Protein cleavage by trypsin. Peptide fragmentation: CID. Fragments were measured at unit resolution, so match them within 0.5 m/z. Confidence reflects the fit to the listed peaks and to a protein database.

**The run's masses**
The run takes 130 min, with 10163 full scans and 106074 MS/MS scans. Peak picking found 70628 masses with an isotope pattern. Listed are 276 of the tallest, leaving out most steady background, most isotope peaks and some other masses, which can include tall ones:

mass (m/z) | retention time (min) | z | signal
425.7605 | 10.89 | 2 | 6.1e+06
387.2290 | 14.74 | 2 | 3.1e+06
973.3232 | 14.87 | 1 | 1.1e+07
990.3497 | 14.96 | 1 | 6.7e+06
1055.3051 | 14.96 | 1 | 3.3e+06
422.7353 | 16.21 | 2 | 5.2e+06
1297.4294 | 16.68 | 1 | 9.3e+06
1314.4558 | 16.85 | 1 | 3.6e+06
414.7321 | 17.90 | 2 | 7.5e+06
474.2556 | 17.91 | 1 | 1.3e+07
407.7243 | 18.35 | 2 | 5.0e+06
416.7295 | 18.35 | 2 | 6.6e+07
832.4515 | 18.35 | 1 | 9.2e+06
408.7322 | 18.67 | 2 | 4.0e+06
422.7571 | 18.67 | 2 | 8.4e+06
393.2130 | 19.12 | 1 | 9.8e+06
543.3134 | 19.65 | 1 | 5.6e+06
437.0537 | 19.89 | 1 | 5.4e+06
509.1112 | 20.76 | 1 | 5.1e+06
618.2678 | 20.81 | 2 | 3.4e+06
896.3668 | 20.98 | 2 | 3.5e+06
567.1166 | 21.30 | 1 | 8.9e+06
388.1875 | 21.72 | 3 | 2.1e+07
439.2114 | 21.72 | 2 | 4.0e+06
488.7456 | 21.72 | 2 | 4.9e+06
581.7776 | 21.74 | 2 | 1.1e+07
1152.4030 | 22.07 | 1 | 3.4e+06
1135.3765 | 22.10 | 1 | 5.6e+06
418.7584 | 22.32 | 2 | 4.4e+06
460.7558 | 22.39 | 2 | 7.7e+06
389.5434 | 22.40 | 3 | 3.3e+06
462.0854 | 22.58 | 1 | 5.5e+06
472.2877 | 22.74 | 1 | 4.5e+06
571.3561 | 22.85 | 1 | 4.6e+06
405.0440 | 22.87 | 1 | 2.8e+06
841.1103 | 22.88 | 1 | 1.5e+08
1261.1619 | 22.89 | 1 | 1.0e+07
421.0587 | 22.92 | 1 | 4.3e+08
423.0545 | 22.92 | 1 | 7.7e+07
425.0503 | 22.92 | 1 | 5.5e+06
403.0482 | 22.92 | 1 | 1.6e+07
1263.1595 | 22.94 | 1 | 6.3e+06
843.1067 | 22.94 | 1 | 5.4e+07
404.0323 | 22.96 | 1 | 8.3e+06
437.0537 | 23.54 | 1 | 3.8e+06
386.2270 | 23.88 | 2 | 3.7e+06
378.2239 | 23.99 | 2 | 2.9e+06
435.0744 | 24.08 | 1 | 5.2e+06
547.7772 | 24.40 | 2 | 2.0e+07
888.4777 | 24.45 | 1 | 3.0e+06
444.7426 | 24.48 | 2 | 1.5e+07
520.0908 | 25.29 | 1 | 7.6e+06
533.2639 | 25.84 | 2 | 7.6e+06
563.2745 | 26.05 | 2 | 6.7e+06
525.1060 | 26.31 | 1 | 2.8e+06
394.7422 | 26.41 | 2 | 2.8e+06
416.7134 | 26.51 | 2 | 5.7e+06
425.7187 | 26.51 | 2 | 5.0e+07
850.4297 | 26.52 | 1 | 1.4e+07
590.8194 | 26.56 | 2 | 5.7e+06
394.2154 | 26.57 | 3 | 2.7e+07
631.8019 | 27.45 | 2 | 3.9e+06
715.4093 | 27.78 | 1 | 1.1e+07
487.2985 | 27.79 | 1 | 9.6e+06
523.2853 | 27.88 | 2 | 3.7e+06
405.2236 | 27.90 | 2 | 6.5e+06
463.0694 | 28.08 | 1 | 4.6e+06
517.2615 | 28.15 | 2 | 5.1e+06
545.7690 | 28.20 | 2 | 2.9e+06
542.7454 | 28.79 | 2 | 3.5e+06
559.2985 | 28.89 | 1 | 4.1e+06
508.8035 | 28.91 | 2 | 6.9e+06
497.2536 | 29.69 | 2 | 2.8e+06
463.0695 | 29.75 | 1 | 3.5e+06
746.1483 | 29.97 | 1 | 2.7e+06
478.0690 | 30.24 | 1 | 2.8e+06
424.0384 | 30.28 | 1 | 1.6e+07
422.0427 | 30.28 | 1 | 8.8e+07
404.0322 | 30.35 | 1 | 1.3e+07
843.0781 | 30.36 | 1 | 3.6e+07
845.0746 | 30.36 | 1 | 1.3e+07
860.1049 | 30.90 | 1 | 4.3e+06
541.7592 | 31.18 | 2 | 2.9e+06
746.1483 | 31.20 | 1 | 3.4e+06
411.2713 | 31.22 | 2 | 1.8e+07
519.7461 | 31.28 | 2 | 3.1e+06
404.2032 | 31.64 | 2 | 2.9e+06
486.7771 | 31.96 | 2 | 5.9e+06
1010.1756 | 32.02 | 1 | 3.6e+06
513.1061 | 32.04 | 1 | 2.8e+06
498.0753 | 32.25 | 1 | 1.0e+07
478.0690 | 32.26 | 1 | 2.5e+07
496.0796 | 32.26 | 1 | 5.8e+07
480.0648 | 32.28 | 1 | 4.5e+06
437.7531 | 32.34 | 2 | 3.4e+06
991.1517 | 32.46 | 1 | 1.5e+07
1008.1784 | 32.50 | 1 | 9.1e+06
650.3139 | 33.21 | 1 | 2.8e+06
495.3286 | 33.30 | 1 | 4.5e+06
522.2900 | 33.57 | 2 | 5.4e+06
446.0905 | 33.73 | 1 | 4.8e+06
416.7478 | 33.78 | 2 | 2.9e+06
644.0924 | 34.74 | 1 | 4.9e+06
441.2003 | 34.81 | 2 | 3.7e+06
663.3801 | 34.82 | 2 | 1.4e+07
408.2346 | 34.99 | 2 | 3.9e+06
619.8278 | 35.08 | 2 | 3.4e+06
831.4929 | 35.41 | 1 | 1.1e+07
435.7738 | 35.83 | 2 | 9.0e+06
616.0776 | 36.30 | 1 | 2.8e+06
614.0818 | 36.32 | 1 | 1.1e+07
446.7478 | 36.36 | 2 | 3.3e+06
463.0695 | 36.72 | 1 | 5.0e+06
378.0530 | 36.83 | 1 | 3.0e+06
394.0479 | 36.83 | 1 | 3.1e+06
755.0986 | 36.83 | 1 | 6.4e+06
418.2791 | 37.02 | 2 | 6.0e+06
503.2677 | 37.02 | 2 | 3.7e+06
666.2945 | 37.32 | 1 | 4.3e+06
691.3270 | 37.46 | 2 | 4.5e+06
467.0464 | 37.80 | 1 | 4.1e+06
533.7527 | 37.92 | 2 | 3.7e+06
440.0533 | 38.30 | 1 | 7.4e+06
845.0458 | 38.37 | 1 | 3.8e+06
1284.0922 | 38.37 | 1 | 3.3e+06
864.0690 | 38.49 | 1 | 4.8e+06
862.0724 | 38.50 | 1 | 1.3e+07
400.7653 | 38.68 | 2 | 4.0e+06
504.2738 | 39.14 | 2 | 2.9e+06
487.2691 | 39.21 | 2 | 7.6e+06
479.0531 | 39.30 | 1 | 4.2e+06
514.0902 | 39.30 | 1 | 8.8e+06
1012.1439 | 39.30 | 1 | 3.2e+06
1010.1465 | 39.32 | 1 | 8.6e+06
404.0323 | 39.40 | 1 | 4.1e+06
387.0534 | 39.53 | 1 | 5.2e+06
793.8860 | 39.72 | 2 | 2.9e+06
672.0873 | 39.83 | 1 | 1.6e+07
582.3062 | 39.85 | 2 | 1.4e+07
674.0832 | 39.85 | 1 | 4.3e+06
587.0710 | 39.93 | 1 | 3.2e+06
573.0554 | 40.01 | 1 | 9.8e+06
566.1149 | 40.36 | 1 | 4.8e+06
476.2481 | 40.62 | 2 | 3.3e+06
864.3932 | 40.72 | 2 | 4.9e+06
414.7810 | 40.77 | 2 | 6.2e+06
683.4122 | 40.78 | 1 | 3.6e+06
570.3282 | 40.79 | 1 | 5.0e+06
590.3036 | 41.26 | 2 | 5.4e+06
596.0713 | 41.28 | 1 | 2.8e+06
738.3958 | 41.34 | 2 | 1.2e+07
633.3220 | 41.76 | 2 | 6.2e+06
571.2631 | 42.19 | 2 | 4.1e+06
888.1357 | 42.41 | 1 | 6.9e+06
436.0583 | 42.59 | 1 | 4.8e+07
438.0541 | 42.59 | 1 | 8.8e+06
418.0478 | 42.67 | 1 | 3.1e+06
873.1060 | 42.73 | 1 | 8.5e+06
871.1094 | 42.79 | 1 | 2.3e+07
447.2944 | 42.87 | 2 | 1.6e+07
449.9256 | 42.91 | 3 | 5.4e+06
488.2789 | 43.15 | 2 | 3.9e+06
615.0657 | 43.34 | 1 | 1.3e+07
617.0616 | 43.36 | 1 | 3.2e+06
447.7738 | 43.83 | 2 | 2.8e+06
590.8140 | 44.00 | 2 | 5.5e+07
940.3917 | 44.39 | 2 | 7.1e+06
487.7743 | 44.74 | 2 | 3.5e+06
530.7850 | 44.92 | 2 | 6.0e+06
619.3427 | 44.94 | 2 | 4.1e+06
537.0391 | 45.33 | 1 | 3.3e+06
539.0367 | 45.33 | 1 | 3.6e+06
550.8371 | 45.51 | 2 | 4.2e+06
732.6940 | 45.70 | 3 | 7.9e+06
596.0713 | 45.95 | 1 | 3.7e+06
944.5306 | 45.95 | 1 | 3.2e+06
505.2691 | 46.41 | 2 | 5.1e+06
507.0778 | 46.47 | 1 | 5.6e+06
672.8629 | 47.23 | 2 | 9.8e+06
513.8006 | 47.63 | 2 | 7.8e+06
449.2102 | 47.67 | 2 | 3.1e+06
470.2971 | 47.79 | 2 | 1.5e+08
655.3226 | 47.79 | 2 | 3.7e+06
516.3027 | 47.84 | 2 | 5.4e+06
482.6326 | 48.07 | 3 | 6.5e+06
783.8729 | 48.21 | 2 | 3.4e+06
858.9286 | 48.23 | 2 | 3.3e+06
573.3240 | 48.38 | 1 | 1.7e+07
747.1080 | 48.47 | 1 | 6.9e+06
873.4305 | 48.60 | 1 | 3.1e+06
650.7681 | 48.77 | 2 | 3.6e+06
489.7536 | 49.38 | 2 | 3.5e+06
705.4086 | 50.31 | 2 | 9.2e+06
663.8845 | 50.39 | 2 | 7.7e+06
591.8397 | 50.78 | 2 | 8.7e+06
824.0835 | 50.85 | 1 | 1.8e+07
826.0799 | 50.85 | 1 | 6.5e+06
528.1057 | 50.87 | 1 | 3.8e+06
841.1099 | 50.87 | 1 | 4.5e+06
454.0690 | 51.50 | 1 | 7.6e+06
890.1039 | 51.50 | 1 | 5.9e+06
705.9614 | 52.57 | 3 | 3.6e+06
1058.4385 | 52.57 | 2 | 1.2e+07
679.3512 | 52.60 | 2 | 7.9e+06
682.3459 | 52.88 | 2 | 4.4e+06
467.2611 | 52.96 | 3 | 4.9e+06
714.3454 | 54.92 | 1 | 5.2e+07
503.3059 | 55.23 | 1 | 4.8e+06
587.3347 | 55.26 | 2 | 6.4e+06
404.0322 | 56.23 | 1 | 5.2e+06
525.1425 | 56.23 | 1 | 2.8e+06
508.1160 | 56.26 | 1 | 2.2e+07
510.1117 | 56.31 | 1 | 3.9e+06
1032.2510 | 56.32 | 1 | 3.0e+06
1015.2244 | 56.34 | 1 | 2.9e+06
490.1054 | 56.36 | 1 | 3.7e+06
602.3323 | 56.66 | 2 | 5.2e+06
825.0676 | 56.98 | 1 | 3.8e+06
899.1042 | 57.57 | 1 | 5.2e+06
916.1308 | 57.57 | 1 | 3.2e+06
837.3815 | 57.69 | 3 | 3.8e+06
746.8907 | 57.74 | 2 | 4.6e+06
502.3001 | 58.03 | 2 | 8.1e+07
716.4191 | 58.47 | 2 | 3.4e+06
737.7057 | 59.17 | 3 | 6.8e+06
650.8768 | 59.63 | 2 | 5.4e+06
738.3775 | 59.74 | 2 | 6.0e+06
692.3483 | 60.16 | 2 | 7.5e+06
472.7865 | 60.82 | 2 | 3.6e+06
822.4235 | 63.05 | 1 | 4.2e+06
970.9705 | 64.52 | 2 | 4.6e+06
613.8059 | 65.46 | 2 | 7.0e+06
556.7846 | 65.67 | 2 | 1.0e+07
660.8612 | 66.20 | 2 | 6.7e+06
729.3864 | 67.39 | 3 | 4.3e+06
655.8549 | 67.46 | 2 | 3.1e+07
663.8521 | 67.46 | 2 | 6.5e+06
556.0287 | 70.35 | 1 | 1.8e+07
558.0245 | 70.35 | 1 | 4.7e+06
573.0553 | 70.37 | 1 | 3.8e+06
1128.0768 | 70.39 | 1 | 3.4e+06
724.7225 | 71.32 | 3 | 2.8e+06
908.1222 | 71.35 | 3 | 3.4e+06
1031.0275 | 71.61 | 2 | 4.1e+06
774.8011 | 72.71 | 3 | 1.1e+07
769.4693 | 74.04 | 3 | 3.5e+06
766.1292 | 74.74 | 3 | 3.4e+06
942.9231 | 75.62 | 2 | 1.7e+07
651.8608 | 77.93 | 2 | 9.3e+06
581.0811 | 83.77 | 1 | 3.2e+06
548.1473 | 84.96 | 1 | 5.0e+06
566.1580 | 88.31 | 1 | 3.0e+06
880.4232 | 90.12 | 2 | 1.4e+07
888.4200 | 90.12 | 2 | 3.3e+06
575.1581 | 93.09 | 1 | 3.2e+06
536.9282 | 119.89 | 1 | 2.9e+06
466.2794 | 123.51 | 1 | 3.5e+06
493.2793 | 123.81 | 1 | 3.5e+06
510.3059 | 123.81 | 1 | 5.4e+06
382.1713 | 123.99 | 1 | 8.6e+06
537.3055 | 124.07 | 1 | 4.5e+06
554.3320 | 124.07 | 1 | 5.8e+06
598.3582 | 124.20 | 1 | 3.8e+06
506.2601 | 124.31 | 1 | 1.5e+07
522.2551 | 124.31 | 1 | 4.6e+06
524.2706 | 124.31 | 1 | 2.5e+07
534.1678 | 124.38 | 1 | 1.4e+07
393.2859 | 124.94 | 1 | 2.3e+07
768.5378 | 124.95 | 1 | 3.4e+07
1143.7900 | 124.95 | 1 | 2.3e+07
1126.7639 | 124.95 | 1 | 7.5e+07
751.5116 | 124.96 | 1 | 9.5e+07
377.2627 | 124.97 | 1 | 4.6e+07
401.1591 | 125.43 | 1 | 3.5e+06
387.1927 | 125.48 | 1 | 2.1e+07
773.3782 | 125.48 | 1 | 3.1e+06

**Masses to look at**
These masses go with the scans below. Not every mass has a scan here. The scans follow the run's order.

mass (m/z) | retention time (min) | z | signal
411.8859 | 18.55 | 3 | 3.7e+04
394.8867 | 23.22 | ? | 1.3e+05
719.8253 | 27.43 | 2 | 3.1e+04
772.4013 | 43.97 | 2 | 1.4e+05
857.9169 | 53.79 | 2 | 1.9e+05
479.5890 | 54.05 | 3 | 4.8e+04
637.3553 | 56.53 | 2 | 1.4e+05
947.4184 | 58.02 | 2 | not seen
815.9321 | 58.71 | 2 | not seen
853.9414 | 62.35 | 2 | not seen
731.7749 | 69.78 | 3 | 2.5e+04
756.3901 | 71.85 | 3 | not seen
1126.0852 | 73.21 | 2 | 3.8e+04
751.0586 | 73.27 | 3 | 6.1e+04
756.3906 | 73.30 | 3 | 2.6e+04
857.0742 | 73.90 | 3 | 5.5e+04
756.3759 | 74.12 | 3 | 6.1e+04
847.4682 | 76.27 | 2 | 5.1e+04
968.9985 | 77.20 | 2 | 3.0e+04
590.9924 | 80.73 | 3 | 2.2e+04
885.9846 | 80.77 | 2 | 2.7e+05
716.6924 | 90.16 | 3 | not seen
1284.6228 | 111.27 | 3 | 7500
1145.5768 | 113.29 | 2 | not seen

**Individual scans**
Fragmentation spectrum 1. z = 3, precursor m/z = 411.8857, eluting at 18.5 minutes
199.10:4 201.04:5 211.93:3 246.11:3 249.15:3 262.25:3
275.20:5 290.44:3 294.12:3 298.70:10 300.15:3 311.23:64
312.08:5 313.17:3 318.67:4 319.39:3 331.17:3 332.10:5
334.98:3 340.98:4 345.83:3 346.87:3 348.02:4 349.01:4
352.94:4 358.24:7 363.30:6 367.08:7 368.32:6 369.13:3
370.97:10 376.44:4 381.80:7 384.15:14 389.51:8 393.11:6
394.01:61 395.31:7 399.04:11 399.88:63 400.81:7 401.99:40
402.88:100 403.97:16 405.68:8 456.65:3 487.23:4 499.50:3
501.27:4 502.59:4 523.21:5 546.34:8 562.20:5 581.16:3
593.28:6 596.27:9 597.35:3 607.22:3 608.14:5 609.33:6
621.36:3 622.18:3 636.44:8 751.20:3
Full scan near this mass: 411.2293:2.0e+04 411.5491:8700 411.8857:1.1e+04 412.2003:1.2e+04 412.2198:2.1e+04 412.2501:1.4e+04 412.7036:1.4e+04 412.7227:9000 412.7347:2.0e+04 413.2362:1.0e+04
Assigned peaks: none
Call: no reliable match

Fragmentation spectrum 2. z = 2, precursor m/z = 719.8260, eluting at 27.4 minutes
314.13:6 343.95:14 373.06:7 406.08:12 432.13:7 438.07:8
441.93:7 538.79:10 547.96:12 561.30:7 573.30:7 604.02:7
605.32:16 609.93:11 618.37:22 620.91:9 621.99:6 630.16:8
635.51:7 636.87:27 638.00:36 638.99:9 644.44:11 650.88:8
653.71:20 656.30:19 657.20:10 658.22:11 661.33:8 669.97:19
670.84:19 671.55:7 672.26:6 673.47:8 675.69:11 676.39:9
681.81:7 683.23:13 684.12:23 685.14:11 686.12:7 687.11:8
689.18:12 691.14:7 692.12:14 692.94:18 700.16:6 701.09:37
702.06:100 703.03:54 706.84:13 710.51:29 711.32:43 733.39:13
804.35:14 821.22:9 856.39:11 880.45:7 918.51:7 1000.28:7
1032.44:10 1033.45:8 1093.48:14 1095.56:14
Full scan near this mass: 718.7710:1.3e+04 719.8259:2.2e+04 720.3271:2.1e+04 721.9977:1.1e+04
Assigned peaks: 432.13 -> y4, 561.30 -> y5 +E, 618.37 -> y6 +G, 733.39 -> y7 +D, 804.35 -> y8 +A, 918.51 -> y9 +N, 1032.44 -> y10 +N, 609.93 -> y12^2 +GE, 821.22 -> b8, 689.18 -> b7-NH3, 711.32 -> precursor-H2O^2, 1033.45 -> y10 iso1
Call: YGGENNADGEALTK
Assignment confidence: very high, 99%
Other candidates: none close

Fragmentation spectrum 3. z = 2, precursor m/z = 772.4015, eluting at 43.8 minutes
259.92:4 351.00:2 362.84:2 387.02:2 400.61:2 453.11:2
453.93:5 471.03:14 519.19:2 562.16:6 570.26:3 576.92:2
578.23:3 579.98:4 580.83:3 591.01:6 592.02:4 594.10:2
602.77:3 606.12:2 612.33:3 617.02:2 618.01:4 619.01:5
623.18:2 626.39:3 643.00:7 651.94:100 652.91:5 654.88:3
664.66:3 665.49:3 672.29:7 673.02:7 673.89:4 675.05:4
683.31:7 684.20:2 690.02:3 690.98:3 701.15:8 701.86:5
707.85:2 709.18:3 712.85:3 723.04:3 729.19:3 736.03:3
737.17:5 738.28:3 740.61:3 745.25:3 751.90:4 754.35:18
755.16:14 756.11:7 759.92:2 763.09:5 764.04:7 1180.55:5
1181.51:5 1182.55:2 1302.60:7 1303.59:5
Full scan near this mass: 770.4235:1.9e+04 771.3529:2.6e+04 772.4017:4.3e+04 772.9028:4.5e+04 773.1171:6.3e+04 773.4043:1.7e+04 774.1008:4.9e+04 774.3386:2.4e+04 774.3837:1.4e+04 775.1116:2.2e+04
Assigned peaks: 519.19 -> y5, 1302.60 -> y13, 651.94 -> y13^2, 1303.59 -> y13 iso1
Call: AAVPNGSDITVSAVDK
Assignment confidence: high, 90%
Other candidates: none close

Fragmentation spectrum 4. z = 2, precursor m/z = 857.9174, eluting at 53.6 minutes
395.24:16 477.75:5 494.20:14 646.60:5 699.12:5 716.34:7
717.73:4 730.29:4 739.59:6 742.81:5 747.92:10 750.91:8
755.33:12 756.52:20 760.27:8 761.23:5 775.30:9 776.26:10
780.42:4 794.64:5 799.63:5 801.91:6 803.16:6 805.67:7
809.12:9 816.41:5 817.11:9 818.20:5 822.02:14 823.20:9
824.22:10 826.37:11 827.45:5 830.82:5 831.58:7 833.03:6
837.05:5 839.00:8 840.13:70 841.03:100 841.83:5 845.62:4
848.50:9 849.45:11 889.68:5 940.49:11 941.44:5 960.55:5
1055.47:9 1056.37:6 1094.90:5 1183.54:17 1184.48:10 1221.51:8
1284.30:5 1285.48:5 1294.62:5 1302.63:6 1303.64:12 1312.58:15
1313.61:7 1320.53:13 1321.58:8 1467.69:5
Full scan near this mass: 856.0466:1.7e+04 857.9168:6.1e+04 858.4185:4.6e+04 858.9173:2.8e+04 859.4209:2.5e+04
Assigned peaks: 395.24 -> y3 +FTK, 494.20 -> y4 +V, 755.33 -> y6 +NF, 826.37 -> y7 +A, 940.49 -> y8 +N, 1055.47 -> y9 +D, 1183.54 -> y10 +Q, 1312.58 -> y11 +E, 775.30 -> b7, 1221.51 -> b11, 1320.53 -> b12 +V, 1467.69 -> b13 +F, 1294.62 -> y11-H2O, 747.92 -> y13-H2O^2, 1302.63 -> b12-H2O, 1303.64 -> b12-NH3, 827.45 -> y7 iso1, 941.44 -> y8 iso1, 1184.48 -> y10 iso1, 1313.61 -> y11 iso1, 1321.58 -> b12 iso1
Call: TTSLEQDNANFVFTK
Assignment confidence: very high, 99%
Other candidates: none close

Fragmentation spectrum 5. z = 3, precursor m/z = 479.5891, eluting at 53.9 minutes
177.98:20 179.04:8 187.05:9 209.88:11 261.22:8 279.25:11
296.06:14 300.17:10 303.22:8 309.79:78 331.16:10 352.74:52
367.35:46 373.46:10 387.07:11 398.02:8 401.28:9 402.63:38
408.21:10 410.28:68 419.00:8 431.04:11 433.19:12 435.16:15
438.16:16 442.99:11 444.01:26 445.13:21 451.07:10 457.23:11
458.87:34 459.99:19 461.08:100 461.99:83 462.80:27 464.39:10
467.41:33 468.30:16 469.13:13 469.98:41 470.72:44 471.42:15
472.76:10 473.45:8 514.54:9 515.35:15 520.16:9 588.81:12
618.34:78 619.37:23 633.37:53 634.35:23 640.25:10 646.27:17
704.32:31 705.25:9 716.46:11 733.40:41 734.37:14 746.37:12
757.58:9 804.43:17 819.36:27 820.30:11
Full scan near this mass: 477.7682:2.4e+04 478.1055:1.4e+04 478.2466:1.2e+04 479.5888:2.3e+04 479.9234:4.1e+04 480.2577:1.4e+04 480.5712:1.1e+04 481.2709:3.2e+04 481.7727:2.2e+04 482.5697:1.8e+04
Assigned peaks: 408.21 -> y3 +FNK, 618.34 -> y5 +PL, 309.79 -> y5^2, 733.40 -> y6 +D, 367.35 -> y6^2, 804.43 -> y7 +A, 402.63 -> y7^2, 433.19 -> b3 +RFE, 520.16 -> b4 +S, 633.37 -> b5 +L, 704.32 -> b6 +A, 352.74 -> b6^2, 819.36 -> b7 +D, 410.28 -> b7^2, 458.87 -> b8^2 +P, 515.35 -> b9^2 +L, 588.81 -> b10^2 +F, 646.27 -> b11^2 +N, 619.37 -> y5 iso1, 634.35 -> b5 iso1, 705.25 -> b6 iso1, 734.37 -> y6 iso1, 820.30 -> b7 iso1
Call: RFESLADPLFNK
Assignment confidence: very high, 99%
Other candidates: none close

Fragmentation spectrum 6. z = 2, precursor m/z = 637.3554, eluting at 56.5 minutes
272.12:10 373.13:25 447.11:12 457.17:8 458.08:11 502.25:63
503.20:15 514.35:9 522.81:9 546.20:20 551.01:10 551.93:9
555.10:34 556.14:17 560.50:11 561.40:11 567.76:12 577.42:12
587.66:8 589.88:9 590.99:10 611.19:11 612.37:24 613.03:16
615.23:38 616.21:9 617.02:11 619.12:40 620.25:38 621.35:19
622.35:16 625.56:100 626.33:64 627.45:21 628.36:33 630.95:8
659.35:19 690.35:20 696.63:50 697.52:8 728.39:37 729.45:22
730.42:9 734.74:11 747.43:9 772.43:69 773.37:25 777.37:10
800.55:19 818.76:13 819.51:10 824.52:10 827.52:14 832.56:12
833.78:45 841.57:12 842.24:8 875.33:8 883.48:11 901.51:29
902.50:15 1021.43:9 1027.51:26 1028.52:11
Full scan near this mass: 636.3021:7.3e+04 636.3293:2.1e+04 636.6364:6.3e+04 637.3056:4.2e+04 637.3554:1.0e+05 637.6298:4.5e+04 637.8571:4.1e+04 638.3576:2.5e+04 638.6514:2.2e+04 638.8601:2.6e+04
Assigned peaks: 373.13 -> y3 +PEK, 502.25 -> y4 +E, 615.23 -> y5 +L, 728.39 -> y6 +L, 827.52 -> y7 +V, 1027.51 -> y9 +EA, 514.35 -> y9^2, 447.11 -> b4, 546.20 -> b5 +V, 659.35 -> b6 +L, 772.43 -> b7 +L, 901.51 -> b8 +E, 883.48 -> b8-H2O, 628.36 -> precursor-H2O^2, 503.20 -> y4 iso1, 616.21 -> y5 iso1, 729.45 -> y6 iso1, 773.37 -> b7 iso1, 902.50 -> b8 iso1, 1028.52 -> y9 iso1
Call: FVEAVLLEPEK
Assignment confidence: very high, 99%
Other candidates: none close

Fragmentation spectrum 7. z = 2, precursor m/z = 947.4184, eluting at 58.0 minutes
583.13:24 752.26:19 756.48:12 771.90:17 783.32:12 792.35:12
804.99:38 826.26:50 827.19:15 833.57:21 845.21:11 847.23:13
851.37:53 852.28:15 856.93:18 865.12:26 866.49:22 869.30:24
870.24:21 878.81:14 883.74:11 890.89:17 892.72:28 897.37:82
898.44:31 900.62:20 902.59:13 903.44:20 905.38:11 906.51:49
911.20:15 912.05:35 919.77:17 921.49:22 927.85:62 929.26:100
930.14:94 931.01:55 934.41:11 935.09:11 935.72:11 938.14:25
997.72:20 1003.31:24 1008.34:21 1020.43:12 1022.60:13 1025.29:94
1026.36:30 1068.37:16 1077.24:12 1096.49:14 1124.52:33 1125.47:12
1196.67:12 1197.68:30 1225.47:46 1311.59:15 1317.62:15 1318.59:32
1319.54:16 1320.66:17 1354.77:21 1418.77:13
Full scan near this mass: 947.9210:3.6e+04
Assigned peaks: 583.13 -> y4, 826.26 -> y6 +NE, 897.37 -> y7 +A, 1025.29 -> y8 +Q, 1124.52 -> y9 +V, 1225.47 -> y10 +T, 771.90 -> y13^2 +TSE, 869.30 -> b8, 1068.37 -> b10 +QA, 1311.59 -> b12 +NE, 1008.34 -> y8-NH3, 752.26 -> b7-H2O, 851.37 -> b8-H2O, 827.19 -> y6 iso1, 852.28 -> b8-H2O iso1, 898.44 -> y7 iso1, 1026.36 -> y8 iso1, 1125.47 -> y9 iso1
Call: GFFTSETVQANEC[Carbamidomethyl]FEK
Assignment confidence: very high, 99%
Other candidates: none close

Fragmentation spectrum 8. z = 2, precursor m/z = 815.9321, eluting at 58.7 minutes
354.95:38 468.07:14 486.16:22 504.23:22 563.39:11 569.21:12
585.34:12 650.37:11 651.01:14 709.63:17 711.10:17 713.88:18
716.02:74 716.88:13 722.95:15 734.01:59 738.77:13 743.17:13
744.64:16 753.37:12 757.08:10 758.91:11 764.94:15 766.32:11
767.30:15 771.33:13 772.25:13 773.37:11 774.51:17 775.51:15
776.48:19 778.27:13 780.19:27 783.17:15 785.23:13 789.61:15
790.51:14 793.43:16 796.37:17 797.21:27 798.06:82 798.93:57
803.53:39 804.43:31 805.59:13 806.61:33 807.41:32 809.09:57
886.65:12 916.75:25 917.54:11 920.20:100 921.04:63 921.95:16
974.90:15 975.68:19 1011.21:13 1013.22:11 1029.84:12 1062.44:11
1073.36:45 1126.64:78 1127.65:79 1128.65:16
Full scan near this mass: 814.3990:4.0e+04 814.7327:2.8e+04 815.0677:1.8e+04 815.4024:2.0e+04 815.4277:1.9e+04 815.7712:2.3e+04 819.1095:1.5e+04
Assigned peaks: none
Call: no confident match

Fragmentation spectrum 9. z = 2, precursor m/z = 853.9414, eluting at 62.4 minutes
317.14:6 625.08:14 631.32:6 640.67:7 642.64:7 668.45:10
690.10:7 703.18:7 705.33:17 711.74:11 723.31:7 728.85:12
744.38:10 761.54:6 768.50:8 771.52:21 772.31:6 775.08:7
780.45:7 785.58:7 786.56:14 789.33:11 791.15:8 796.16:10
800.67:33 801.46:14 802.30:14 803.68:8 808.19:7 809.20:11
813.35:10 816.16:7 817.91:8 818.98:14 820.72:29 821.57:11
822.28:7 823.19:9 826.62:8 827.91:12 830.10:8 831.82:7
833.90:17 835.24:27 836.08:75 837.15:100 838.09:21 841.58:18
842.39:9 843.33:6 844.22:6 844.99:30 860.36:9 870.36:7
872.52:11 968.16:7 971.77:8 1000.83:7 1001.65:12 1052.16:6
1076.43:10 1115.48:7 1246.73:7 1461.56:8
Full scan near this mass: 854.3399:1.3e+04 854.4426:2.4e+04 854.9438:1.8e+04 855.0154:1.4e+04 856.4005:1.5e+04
Assigned peaks: 631.32 -> y6, 744.38 -> y7 +I, 872.52 -> y8 +Q, 1115.48 -> y11 +DGA, 705.33 -> y13^2 +YM, 835.24 -> b8, 1076.43 -> b10 +QI, 1461.56 -> b14, 844.99 -> precursor-H2O^2
Call: ALLYMDGAQIDGNVVK
Assignment confidence: high, 90%
Other candidates: none close

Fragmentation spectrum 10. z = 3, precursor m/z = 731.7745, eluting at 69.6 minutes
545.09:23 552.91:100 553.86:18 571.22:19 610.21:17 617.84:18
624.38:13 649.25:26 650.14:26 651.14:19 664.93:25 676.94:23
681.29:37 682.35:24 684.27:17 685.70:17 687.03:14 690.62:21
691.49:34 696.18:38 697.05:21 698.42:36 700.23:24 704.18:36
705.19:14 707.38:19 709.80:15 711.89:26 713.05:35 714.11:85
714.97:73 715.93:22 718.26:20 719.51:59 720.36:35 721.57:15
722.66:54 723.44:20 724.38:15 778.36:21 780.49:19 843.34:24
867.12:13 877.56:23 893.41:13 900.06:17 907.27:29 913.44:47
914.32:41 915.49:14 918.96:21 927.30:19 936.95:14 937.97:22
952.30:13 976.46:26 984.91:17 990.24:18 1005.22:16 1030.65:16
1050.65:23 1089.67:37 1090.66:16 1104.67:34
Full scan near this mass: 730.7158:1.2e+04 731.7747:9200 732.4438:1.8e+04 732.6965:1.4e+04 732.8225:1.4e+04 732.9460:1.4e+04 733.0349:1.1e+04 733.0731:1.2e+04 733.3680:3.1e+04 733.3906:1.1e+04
Assigned peaks: 780.49 -> y7, 893.41 -> y8 +I, 1104.67 -> y10 +PN, 552.91 -> y10^2, 927.30 -> y18^2, 1005.22 -> y20^2 +GV, 877.56 -> b10, 1089.67 -> b12 +VI, 976.46 -> b11 or y19^2, 1090.66 -> b12 iso1
Call: LAGVTIAHGGVIPNINPVLLPK
Assignment confidence: low, 40%
Other candidates: LAGVTIAHGGVLPNINPVLLPK (low, 40%)
Leucine and isoleucine cannot be told apart here.

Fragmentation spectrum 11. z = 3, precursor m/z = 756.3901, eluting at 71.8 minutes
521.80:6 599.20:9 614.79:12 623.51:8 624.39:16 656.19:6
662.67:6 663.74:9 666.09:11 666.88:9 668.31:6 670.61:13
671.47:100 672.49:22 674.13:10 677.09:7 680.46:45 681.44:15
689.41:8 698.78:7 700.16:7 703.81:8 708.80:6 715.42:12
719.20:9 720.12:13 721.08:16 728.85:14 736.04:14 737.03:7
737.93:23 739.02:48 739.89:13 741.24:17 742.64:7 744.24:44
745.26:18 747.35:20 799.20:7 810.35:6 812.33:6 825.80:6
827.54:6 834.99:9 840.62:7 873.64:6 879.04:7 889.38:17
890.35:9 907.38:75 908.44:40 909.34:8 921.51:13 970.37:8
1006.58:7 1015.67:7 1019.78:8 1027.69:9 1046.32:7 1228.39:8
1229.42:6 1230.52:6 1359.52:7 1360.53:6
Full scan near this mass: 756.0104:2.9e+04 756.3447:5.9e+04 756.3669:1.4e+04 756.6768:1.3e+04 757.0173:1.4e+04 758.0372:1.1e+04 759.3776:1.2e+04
Assigned peaks: 741.24 -> y7, 812.33 -> y8 +A, 921.51 -> y19^2, 1027.69 -> y21^2 +VL, 624.39 -> b6, 671.47 -> b14^2, 728.85 -> b15^2 +L, 834.99 -> b18^2 +AAA, 599.20 -> y5 or y12^2, 907.38 -> b10-NH3 or y9-H2O
Call: NVVLPTGGDAM[Oxidation]IASLAAAPEPEK
Assignment confidence: low, 60%
Other candidates: NVVLPTGGDAM[Oxidation]IASIAAAPEPEK (very low, 30%)
Leucine and isoleucine cannot be told apart here.

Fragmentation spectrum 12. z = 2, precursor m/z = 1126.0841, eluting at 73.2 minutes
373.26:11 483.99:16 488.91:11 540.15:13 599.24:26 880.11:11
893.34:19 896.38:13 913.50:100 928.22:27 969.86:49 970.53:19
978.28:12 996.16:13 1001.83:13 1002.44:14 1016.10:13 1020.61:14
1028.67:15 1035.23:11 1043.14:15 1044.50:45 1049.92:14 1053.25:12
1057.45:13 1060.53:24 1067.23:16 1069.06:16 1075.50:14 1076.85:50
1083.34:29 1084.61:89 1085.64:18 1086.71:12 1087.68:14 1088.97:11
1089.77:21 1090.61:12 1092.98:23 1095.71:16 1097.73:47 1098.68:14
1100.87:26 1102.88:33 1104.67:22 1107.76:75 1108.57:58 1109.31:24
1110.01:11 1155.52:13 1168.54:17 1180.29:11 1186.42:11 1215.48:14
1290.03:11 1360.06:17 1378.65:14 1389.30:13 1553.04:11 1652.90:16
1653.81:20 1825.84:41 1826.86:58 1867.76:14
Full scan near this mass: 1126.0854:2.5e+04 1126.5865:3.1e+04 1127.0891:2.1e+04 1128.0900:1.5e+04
Assigned peaks: 373.26 -> y3 +PEK, 599.24 -> y5 +PE, 1083.34 -> y11, 1825.84 -> y19, 913.50 -> y19^2, 969.86 -> y20^2 +L, 1069.06 -> y22^2 +VV, 1168.54 -> b12, 1652.90 -> b18, 896.38 -> a10, 1653.81 -> b18 iso1
Call: NVVLPTGGDAMIASLAAAPEPEK
Assignment confidence: low, 60%
Other candidates: NVVLPTGGDAMIASIAAAPEPEK (very low, 30%)
Leucine and isoleucine cannot be told apart here.

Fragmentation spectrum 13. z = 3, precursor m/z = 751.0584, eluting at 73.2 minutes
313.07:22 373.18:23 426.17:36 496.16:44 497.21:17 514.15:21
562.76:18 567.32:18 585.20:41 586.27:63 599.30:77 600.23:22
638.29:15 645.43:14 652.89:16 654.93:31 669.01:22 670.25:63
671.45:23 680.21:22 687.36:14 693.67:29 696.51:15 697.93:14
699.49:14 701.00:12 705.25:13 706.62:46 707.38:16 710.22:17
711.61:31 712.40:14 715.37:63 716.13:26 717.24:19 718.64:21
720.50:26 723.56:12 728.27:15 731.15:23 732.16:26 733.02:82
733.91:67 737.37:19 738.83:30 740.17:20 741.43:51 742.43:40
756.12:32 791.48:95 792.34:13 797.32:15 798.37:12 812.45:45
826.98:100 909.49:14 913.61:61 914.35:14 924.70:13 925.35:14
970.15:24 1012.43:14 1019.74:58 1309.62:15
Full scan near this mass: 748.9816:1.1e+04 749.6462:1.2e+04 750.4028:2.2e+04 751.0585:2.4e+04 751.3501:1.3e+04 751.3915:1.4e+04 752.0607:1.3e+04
Assigned peaks: 373.18 -> y3 +PEK, 599.30 -> y5 +PE, 670.25 -> y6 +A, 741.43 -> y7 +A, 812.45 -> y8 +A, 925.35 -> y9 +L, 1012.43 -> y10 +S, 913.61 -> y19^2, 970.15 -> y20^2 +L, 1019.74 -> y21^2 +V, 313.07 -> b3 +NVV, 426.17 -> b4 +L, 585.20 -> b12^2, 756.12 -> b16^2, 791.48 -> b17^2 +A, 826.98 -> b18^2 +A, 654.93 -> b14-H2O^2, 711.61 -> b15-H2O^2, 720.50 -> b15^2 or b8-H2O, 600.23 -> y5 iso1
Call: NVVLPTGGDAMIASLAAAPEPEK
Assignment confidence: moderate, 65%
Other candidates: NVVLPTGGDAMIASIAAAPEPEK (very low, 30%)
Leucine and isoleucine cannot be told apart here.

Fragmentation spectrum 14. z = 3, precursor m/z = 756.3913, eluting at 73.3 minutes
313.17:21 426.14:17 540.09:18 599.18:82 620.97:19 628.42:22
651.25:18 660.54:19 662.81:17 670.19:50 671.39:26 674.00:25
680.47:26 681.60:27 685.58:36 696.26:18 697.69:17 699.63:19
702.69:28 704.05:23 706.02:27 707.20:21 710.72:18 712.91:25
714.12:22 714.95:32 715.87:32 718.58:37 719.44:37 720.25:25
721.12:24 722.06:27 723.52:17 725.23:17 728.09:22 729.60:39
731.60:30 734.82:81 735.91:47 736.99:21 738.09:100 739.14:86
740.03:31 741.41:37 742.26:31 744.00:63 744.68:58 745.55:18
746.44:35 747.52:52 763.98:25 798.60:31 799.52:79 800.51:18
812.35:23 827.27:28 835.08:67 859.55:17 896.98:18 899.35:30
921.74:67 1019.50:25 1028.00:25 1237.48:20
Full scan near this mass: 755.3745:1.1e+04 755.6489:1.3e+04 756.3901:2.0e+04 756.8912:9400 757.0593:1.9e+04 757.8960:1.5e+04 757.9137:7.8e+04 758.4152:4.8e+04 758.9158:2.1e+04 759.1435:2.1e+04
Assigned peaks: 599.18 -> y5, 670.19 -> y6 +A, 741.41 -> y7 +A, 812.35 -> y8 +A, 921.74 -> y19^2, 1028.00 -> y21^2 +VL, 313.17 -> b3 +NVV, 426.14 -> b4 +L, 628.42 -> b13^2, 763.98 -> b16^2 +SLA, 799.52 -> b17^2 +A, 835.08 -> b18^2 +A, 1237.48 -> b13-H2O, 662.81 -> b14-H2O^2, 719.44 -> b15-H2O^2
Call: NVVLPTGGDAM[Oxidation]IASLAAAPEPEK
Assignment confidence: low, 60%
Other candidates: NVVLPTGGDAM[Oxidation]IASIAAAPEPEK (very low, 30%)
Leucine and isoleucine cannot be told apart here.

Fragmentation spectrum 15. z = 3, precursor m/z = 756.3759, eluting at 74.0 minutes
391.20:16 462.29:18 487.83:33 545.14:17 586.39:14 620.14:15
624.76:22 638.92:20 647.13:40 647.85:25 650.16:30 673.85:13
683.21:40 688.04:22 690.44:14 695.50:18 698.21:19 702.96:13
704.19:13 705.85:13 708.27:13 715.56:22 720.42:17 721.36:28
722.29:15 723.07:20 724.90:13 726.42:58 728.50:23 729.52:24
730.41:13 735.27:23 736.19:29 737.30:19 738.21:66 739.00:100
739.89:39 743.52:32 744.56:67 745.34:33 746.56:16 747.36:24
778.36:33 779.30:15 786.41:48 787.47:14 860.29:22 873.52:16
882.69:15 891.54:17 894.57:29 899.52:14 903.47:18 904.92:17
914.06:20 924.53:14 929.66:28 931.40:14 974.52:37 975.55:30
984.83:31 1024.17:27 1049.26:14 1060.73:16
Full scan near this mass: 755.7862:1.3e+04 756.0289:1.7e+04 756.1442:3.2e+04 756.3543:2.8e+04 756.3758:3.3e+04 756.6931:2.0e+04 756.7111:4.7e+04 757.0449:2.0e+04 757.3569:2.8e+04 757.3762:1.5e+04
Assigned peaks: 391.20 -> y3 +PFK, 462.29 -> y4 +A, 650.16 -> y6 +TS, 721.36 -> y7 +A, 778.36 -> y8 +G, 974.52 -> y10 +PV, 487.83 -> y10^2, 882.69 -> y17^2, 931.40 -> b9, 647.13 -> b12^2 +FNT, 903.47 -> b18^2 or a9, 722.29 -> y7 iso1, 779.30 -> y8 iso1
Call: MAGPFQEVAFNTPVGATSAPFK
Assignment confidence: high, 90%
Other candidates: none close

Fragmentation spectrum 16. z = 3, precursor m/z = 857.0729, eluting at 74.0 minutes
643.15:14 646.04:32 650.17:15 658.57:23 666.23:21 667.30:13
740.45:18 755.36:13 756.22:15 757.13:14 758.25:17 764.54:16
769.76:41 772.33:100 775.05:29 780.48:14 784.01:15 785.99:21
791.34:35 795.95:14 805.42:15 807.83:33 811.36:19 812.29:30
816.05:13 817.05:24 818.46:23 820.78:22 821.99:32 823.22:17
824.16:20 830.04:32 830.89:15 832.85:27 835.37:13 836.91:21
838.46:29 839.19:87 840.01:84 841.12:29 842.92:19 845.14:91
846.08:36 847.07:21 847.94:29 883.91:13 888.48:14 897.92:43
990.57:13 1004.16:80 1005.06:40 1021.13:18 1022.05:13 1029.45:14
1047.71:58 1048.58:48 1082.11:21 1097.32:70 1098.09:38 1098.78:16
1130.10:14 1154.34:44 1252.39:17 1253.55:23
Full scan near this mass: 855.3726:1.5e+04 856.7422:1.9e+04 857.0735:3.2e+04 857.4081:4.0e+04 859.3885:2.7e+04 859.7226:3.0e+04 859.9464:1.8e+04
Assigned peaks: 643.15 -> y5, 756.22 -> y6 +I, 1252.39 -> y10, 740.45 -> b13^2, 791.34 -> b14^2 +T, 1021.13 -> b18^2, 1130.10 -> b20^2 +SM
Call: MREEGISPTTTIYTTMIDSMYK at M+1
Assignment confidence: moderate, 75%
Other candidates: none close

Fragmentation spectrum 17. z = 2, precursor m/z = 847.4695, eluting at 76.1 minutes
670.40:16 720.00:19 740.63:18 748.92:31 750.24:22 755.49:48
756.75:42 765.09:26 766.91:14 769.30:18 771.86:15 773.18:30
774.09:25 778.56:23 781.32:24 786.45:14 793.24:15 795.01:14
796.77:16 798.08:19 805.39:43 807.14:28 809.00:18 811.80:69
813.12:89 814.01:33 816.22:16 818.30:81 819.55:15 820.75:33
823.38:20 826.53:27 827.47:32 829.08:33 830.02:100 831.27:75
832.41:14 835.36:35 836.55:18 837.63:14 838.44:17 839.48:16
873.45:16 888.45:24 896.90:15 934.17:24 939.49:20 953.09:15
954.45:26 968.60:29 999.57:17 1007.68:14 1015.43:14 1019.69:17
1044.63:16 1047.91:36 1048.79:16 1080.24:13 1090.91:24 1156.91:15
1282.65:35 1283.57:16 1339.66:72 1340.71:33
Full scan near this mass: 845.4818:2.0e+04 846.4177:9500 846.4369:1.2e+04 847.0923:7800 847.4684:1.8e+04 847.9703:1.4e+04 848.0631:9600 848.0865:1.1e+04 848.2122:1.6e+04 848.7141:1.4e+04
Assigned peaks: 939.49 -> y8, 1282.65 -> y11 +PFV, 1339.66 -> y12 +G, 670.40 -> y12^2, 720.00 -> y13^2 +V, 1019.69 -> b10, 755.49 -> b8 or y14^2, 1283.57 -> y11 iso1, 1340.71 -> y12 iso1
Call: LAAVGPFVTYGFPNLK
Assignment confidence: high, 90%
Other candidates: none close

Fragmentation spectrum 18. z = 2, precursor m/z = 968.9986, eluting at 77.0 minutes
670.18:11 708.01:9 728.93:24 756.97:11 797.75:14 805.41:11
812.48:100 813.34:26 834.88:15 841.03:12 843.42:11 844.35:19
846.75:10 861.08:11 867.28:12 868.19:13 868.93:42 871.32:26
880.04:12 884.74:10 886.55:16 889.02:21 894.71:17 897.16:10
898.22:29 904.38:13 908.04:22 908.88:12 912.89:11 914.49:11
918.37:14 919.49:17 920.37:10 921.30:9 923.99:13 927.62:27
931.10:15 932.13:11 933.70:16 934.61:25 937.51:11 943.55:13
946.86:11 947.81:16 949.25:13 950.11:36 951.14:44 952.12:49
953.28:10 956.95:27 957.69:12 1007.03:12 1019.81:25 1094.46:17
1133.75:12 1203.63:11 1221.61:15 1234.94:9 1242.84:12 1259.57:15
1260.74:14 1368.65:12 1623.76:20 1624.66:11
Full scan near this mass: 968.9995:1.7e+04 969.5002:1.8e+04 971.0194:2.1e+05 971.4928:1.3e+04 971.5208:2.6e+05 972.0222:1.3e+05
Assigned peaks: 805.41 -> y7, 1221.61 -> y11, 1623.76 -> y15, 812.48 -> y15^2, 868.93 -> y16^2 +L, 918.37 -> b9 or y8, 1019.81 -> y9 or b10, 1624.66 -> y15 iso1
Call: SLLPYAADSTIFLDGEPK
Assignment confidence: high, 90%
Other candidates: none close

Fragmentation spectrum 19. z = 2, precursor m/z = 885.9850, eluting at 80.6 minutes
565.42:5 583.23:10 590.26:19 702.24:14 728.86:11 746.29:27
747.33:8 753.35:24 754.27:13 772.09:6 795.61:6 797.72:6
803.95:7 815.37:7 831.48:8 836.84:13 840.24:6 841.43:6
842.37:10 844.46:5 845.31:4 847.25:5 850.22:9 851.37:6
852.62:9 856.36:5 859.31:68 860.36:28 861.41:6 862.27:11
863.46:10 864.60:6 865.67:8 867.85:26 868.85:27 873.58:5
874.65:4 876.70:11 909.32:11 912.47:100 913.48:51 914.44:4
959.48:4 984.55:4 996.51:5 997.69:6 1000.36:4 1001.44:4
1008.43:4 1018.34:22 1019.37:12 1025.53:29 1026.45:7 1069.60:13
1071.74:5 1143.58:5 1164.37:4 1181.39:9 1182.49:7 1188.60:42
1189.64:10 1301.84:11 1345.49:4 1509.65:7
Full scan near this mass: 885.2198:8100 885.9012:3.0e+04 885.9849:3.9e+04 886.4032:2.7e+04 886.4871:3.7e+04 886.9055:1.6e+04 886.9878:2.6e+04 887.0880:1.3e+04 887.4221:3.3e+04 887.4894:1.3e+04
Assigned peaks: 702.24 -> y6, 815.37 -> y7 +L, 912.47 -> y8 +P, 1025.53 -> y9 +I, 1188.60 -> y10 +Y, 1301.84 -> y11 +I, 772.09 -> y13^2 +QL, 583.23 -> b5, 746.29 -> b6 +Y, 859.31 -> b7 +I, 1069.60 -> b9 +PL, 1509.65 -> b13, 1008.43 -> y9-NH3, 565.42 -> b5-H2O, 841.43 -> b7-H2O, 842.37 -> b7-NH3, 831.48 -> a7, 747.33 -> b6 iso1, 860.36 -> b7 iso1, 913.48 -> y8 iso1, 1026.45 -> y9 iso1, 1189.64 -> y10 iso1
Call: LDQLIYIPLPDVESR
Assignment confidence: very high, 99%
Other candidates: none close

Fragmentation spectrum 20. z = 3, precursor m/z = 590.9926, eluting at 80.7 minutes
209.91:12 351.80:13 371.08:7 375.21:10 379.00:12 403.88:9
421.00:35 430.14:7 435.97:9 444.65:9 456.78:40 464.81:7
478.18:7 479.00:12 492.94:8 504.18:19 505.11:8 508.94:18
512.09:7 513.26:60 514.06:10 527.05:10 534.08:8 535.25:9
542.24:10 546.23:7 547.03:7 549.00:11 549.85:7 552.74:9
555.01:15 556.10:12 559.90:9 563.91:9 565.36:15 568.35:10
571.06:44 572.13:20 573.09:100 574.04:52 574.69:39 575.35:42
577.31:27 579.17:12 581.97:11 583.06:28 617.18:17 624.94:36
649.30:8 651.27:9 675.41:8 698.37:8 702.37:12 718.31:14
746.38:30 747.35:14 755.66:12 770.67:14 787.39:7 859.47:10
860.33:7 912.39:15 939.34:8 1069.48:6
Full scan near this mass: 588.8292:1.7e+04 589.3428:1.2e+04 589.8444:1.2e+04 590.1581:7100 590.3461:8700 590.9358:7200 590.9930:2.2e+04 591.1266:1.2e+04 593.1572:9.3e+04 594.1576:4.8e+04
Same neutral mass as scan 19, in a different charge state and at about the same time. Shared peaks include scan 19's b6, b7, b9, y6 and y8.
Assigned peaks: 702.37 -> y6, 351.80 -> y6^2, 912.39 -> y8 +PL, 456.78 -> y8^2, 513.26 -> y9^2 +I, 651.27 -> y11^2 +IY, 746.38 -> b6, 859.47 -> b7 +I, 430.14 -> b7^2, 479.00 -> b8^2 +P, 1069.48 -> b9 +L, 535.25 -> b9^2, 755.66 -> b13^2, 565.36 -> b5-H2O, 574.69 -> b10-H2O^2, 747.35 -> b6 iso1, 860.33 -> b7 iso1
Call: LDQLIYIPLPDVESR
Assignment confidence: high, 90%
Other candidates: none close

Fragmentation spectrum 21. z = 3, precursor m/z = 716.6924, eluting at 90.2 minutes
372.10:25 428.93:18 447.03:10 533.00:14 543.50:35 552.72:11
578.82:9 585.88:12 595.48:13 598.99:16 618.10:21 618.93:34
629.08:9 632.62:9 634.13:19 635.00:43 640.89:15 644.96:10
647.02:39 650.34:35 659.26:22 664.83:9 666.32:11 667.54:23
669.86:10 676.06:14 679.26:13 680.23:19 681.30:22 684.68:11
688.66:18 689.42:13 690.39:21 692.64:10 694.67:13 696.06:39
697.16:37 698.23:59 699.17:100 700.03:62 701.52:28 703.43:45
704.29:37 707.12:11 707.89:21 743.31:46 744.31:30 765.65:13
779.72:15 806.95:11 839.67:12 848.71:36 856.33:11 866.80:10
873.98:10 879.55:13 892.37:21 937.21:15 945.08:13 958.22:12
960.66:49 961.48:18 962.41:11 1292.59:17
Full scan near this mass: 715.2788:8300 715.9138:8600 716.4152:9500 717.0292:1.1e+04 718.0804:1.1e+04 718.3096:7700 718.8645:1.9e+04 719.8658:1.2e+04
Assigned peaks: 743.31 -> y7, 856.33 -> y8 +L, 428.93 -> y8^2, 765.65 -> y13^2, 960.66 -> y16^2 +YNL, 640.89 -> y16^3, 1292.59 -> b10, 647.02 -> b10^2, 703.43 -> b11^2 +L, 958.22 -> b16^2
Call: DLYNLMEHEFLPLDLASK
Assignment confidence: high, 90%
Other candidates: none close

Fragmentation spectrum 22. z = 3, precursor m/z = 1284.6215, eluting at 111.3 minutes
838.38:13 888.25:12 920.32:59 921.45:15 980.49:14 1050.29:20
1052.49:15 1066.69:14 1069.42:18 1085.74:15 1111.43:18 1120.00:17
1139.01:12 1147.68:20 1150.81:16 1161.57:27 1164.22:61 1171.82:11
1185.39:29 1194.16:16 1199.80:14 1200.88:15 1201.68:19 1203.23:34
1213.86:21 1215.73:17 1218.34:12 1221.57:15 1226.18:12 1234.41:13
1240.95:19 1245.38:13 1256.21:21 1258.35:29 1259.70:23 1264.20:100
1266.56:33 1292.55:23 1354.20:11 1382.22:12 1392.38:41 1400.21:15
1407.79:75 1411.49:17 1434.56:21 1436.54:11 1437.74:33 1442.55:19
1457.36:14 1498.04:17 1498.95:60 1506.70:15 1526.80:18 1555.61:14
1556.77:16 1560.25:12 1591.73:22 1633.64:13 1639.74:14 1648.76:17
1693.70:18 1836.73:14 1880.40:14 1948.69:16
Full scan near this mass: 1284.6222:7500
Assigned peaks: 920.32 -> y8, 1164.22 -> y20^2, 1442.55 -> y26^2, 1498.95 -> y27^2 +L, 1555.61 -> y28^2 +I, 1069.42 -> b10, 1693.70 -> b31^2, 1292.55 -> y11-H2O, 1648.76 -> y14-H2O, 1836.73 -> y16-H2O, 838.38 -> b8-NH3, 1052.49 -> b10-NH3, 1457.36 -> b27-H2O^2, 921.45 -> y8 iso1
Call: SNLQDLAILTGGEVITEELGMNLENFEPNMLGTC[Carbamidomethyl]K at M+1
Assignment confidence: low, 50%
Other candidates: none close

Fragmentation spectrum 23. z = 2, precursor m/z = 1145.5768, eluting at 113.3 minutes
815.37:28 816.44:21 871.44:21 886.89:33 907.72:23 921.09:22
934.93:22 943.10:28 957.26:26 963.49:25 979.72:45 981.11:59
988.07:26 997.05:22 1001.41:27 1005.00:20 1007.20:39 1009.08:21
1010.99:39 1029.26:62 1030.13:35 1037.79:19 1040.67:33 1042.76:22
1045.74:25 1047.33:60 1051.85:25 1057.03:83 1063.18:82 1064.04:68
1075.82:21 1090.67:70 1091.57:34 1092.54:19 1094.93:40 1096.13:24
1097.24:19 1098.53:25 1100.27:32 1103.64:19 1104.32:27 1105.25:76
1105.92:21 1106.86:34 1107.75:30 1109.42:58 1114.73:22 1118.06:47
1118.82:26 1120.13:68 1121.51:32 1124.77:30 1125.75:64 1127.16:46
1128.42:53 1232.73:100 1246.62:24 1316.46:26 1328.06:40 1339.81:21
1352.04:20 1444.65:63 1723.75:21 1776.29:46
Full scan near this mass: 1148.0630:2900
Assigned peaks: 815.37 -> y7, 957.26 -> y9 +AA, 1444.65 -> y14, 1005.00 -> y19^2, 1040.67 -> y20^2 +A, 1105.25 -> b11, 1316.46 -> b13-NH3
Call: [Gln->pyro-Glu]-QVAAFAQFGSDLDAATQALLNR
Assignment confidence: high, 90%
Other candidates: none close

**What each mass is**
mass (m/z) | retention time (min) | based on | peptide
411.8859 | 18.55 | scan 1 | no label
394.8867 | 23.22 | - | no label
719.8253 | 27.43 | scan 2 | YGGENNADGEALTK
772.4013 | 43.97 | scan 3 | AAVPNGSDITVSAVDK
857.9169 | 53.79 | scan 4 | TTSLEQDNANFVFTK
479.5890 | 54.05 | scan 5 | RFESLADPLFNK
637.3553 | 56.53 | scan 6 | FVEAVLLEPEK
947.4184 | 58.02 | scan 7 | GFFTSETVQANEC[Carbamidomethyl]FEK
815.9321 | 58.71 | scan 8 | no label
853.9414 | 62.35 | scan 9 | ALLYMDGAQIDGNVVK
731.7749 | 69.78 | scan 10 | LAGVTIAHGGVIPNINPVLLPK (only a guess)
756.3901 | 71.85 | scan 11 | NVVLPTGGDAM[Oxidation]IASLAAAPEPEK (I or L uncertain)
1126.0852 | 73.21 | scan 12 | NVVLPTGGDAMIASLAAAPEPEK (I or L uncertain)
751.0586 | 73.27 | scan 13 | NVVLPTGGDAMIASLAAAPEPEK (I or L uncertain)
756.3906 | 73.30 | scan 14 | NVVLPTGGDAM[Oxidation]IASLAAAPEPEK (I or L uncertain)
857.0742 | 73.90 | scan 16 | MREEGISPTTTIYTTMIDSMYK at M+1 (uncertain)
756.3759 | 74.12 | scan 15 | MAGPFQEVAFNTPVGATSAPFK
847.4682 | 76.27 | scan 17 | LAAVGPFVTYGFPNLK
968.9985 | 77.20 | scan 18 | SLLPYAADSTIFLDGEPK
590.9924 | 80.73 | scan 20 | LDQLIYIPLPDVESR
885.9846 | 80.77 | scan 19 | LDQLIYIPLPDVESR
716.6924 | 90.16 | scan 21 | DLYNLMEHEFLPLDLASK
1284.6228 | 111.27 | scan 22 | SNLQDLAILTGGEVITEELGMNLENFEPNMLGTC[Carbamidomethyl]K at M+1 (only a guess)
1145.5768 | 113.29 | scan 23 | [Gln->pyro-Glu]-QVAAFAQFGSDLDAATQALLNR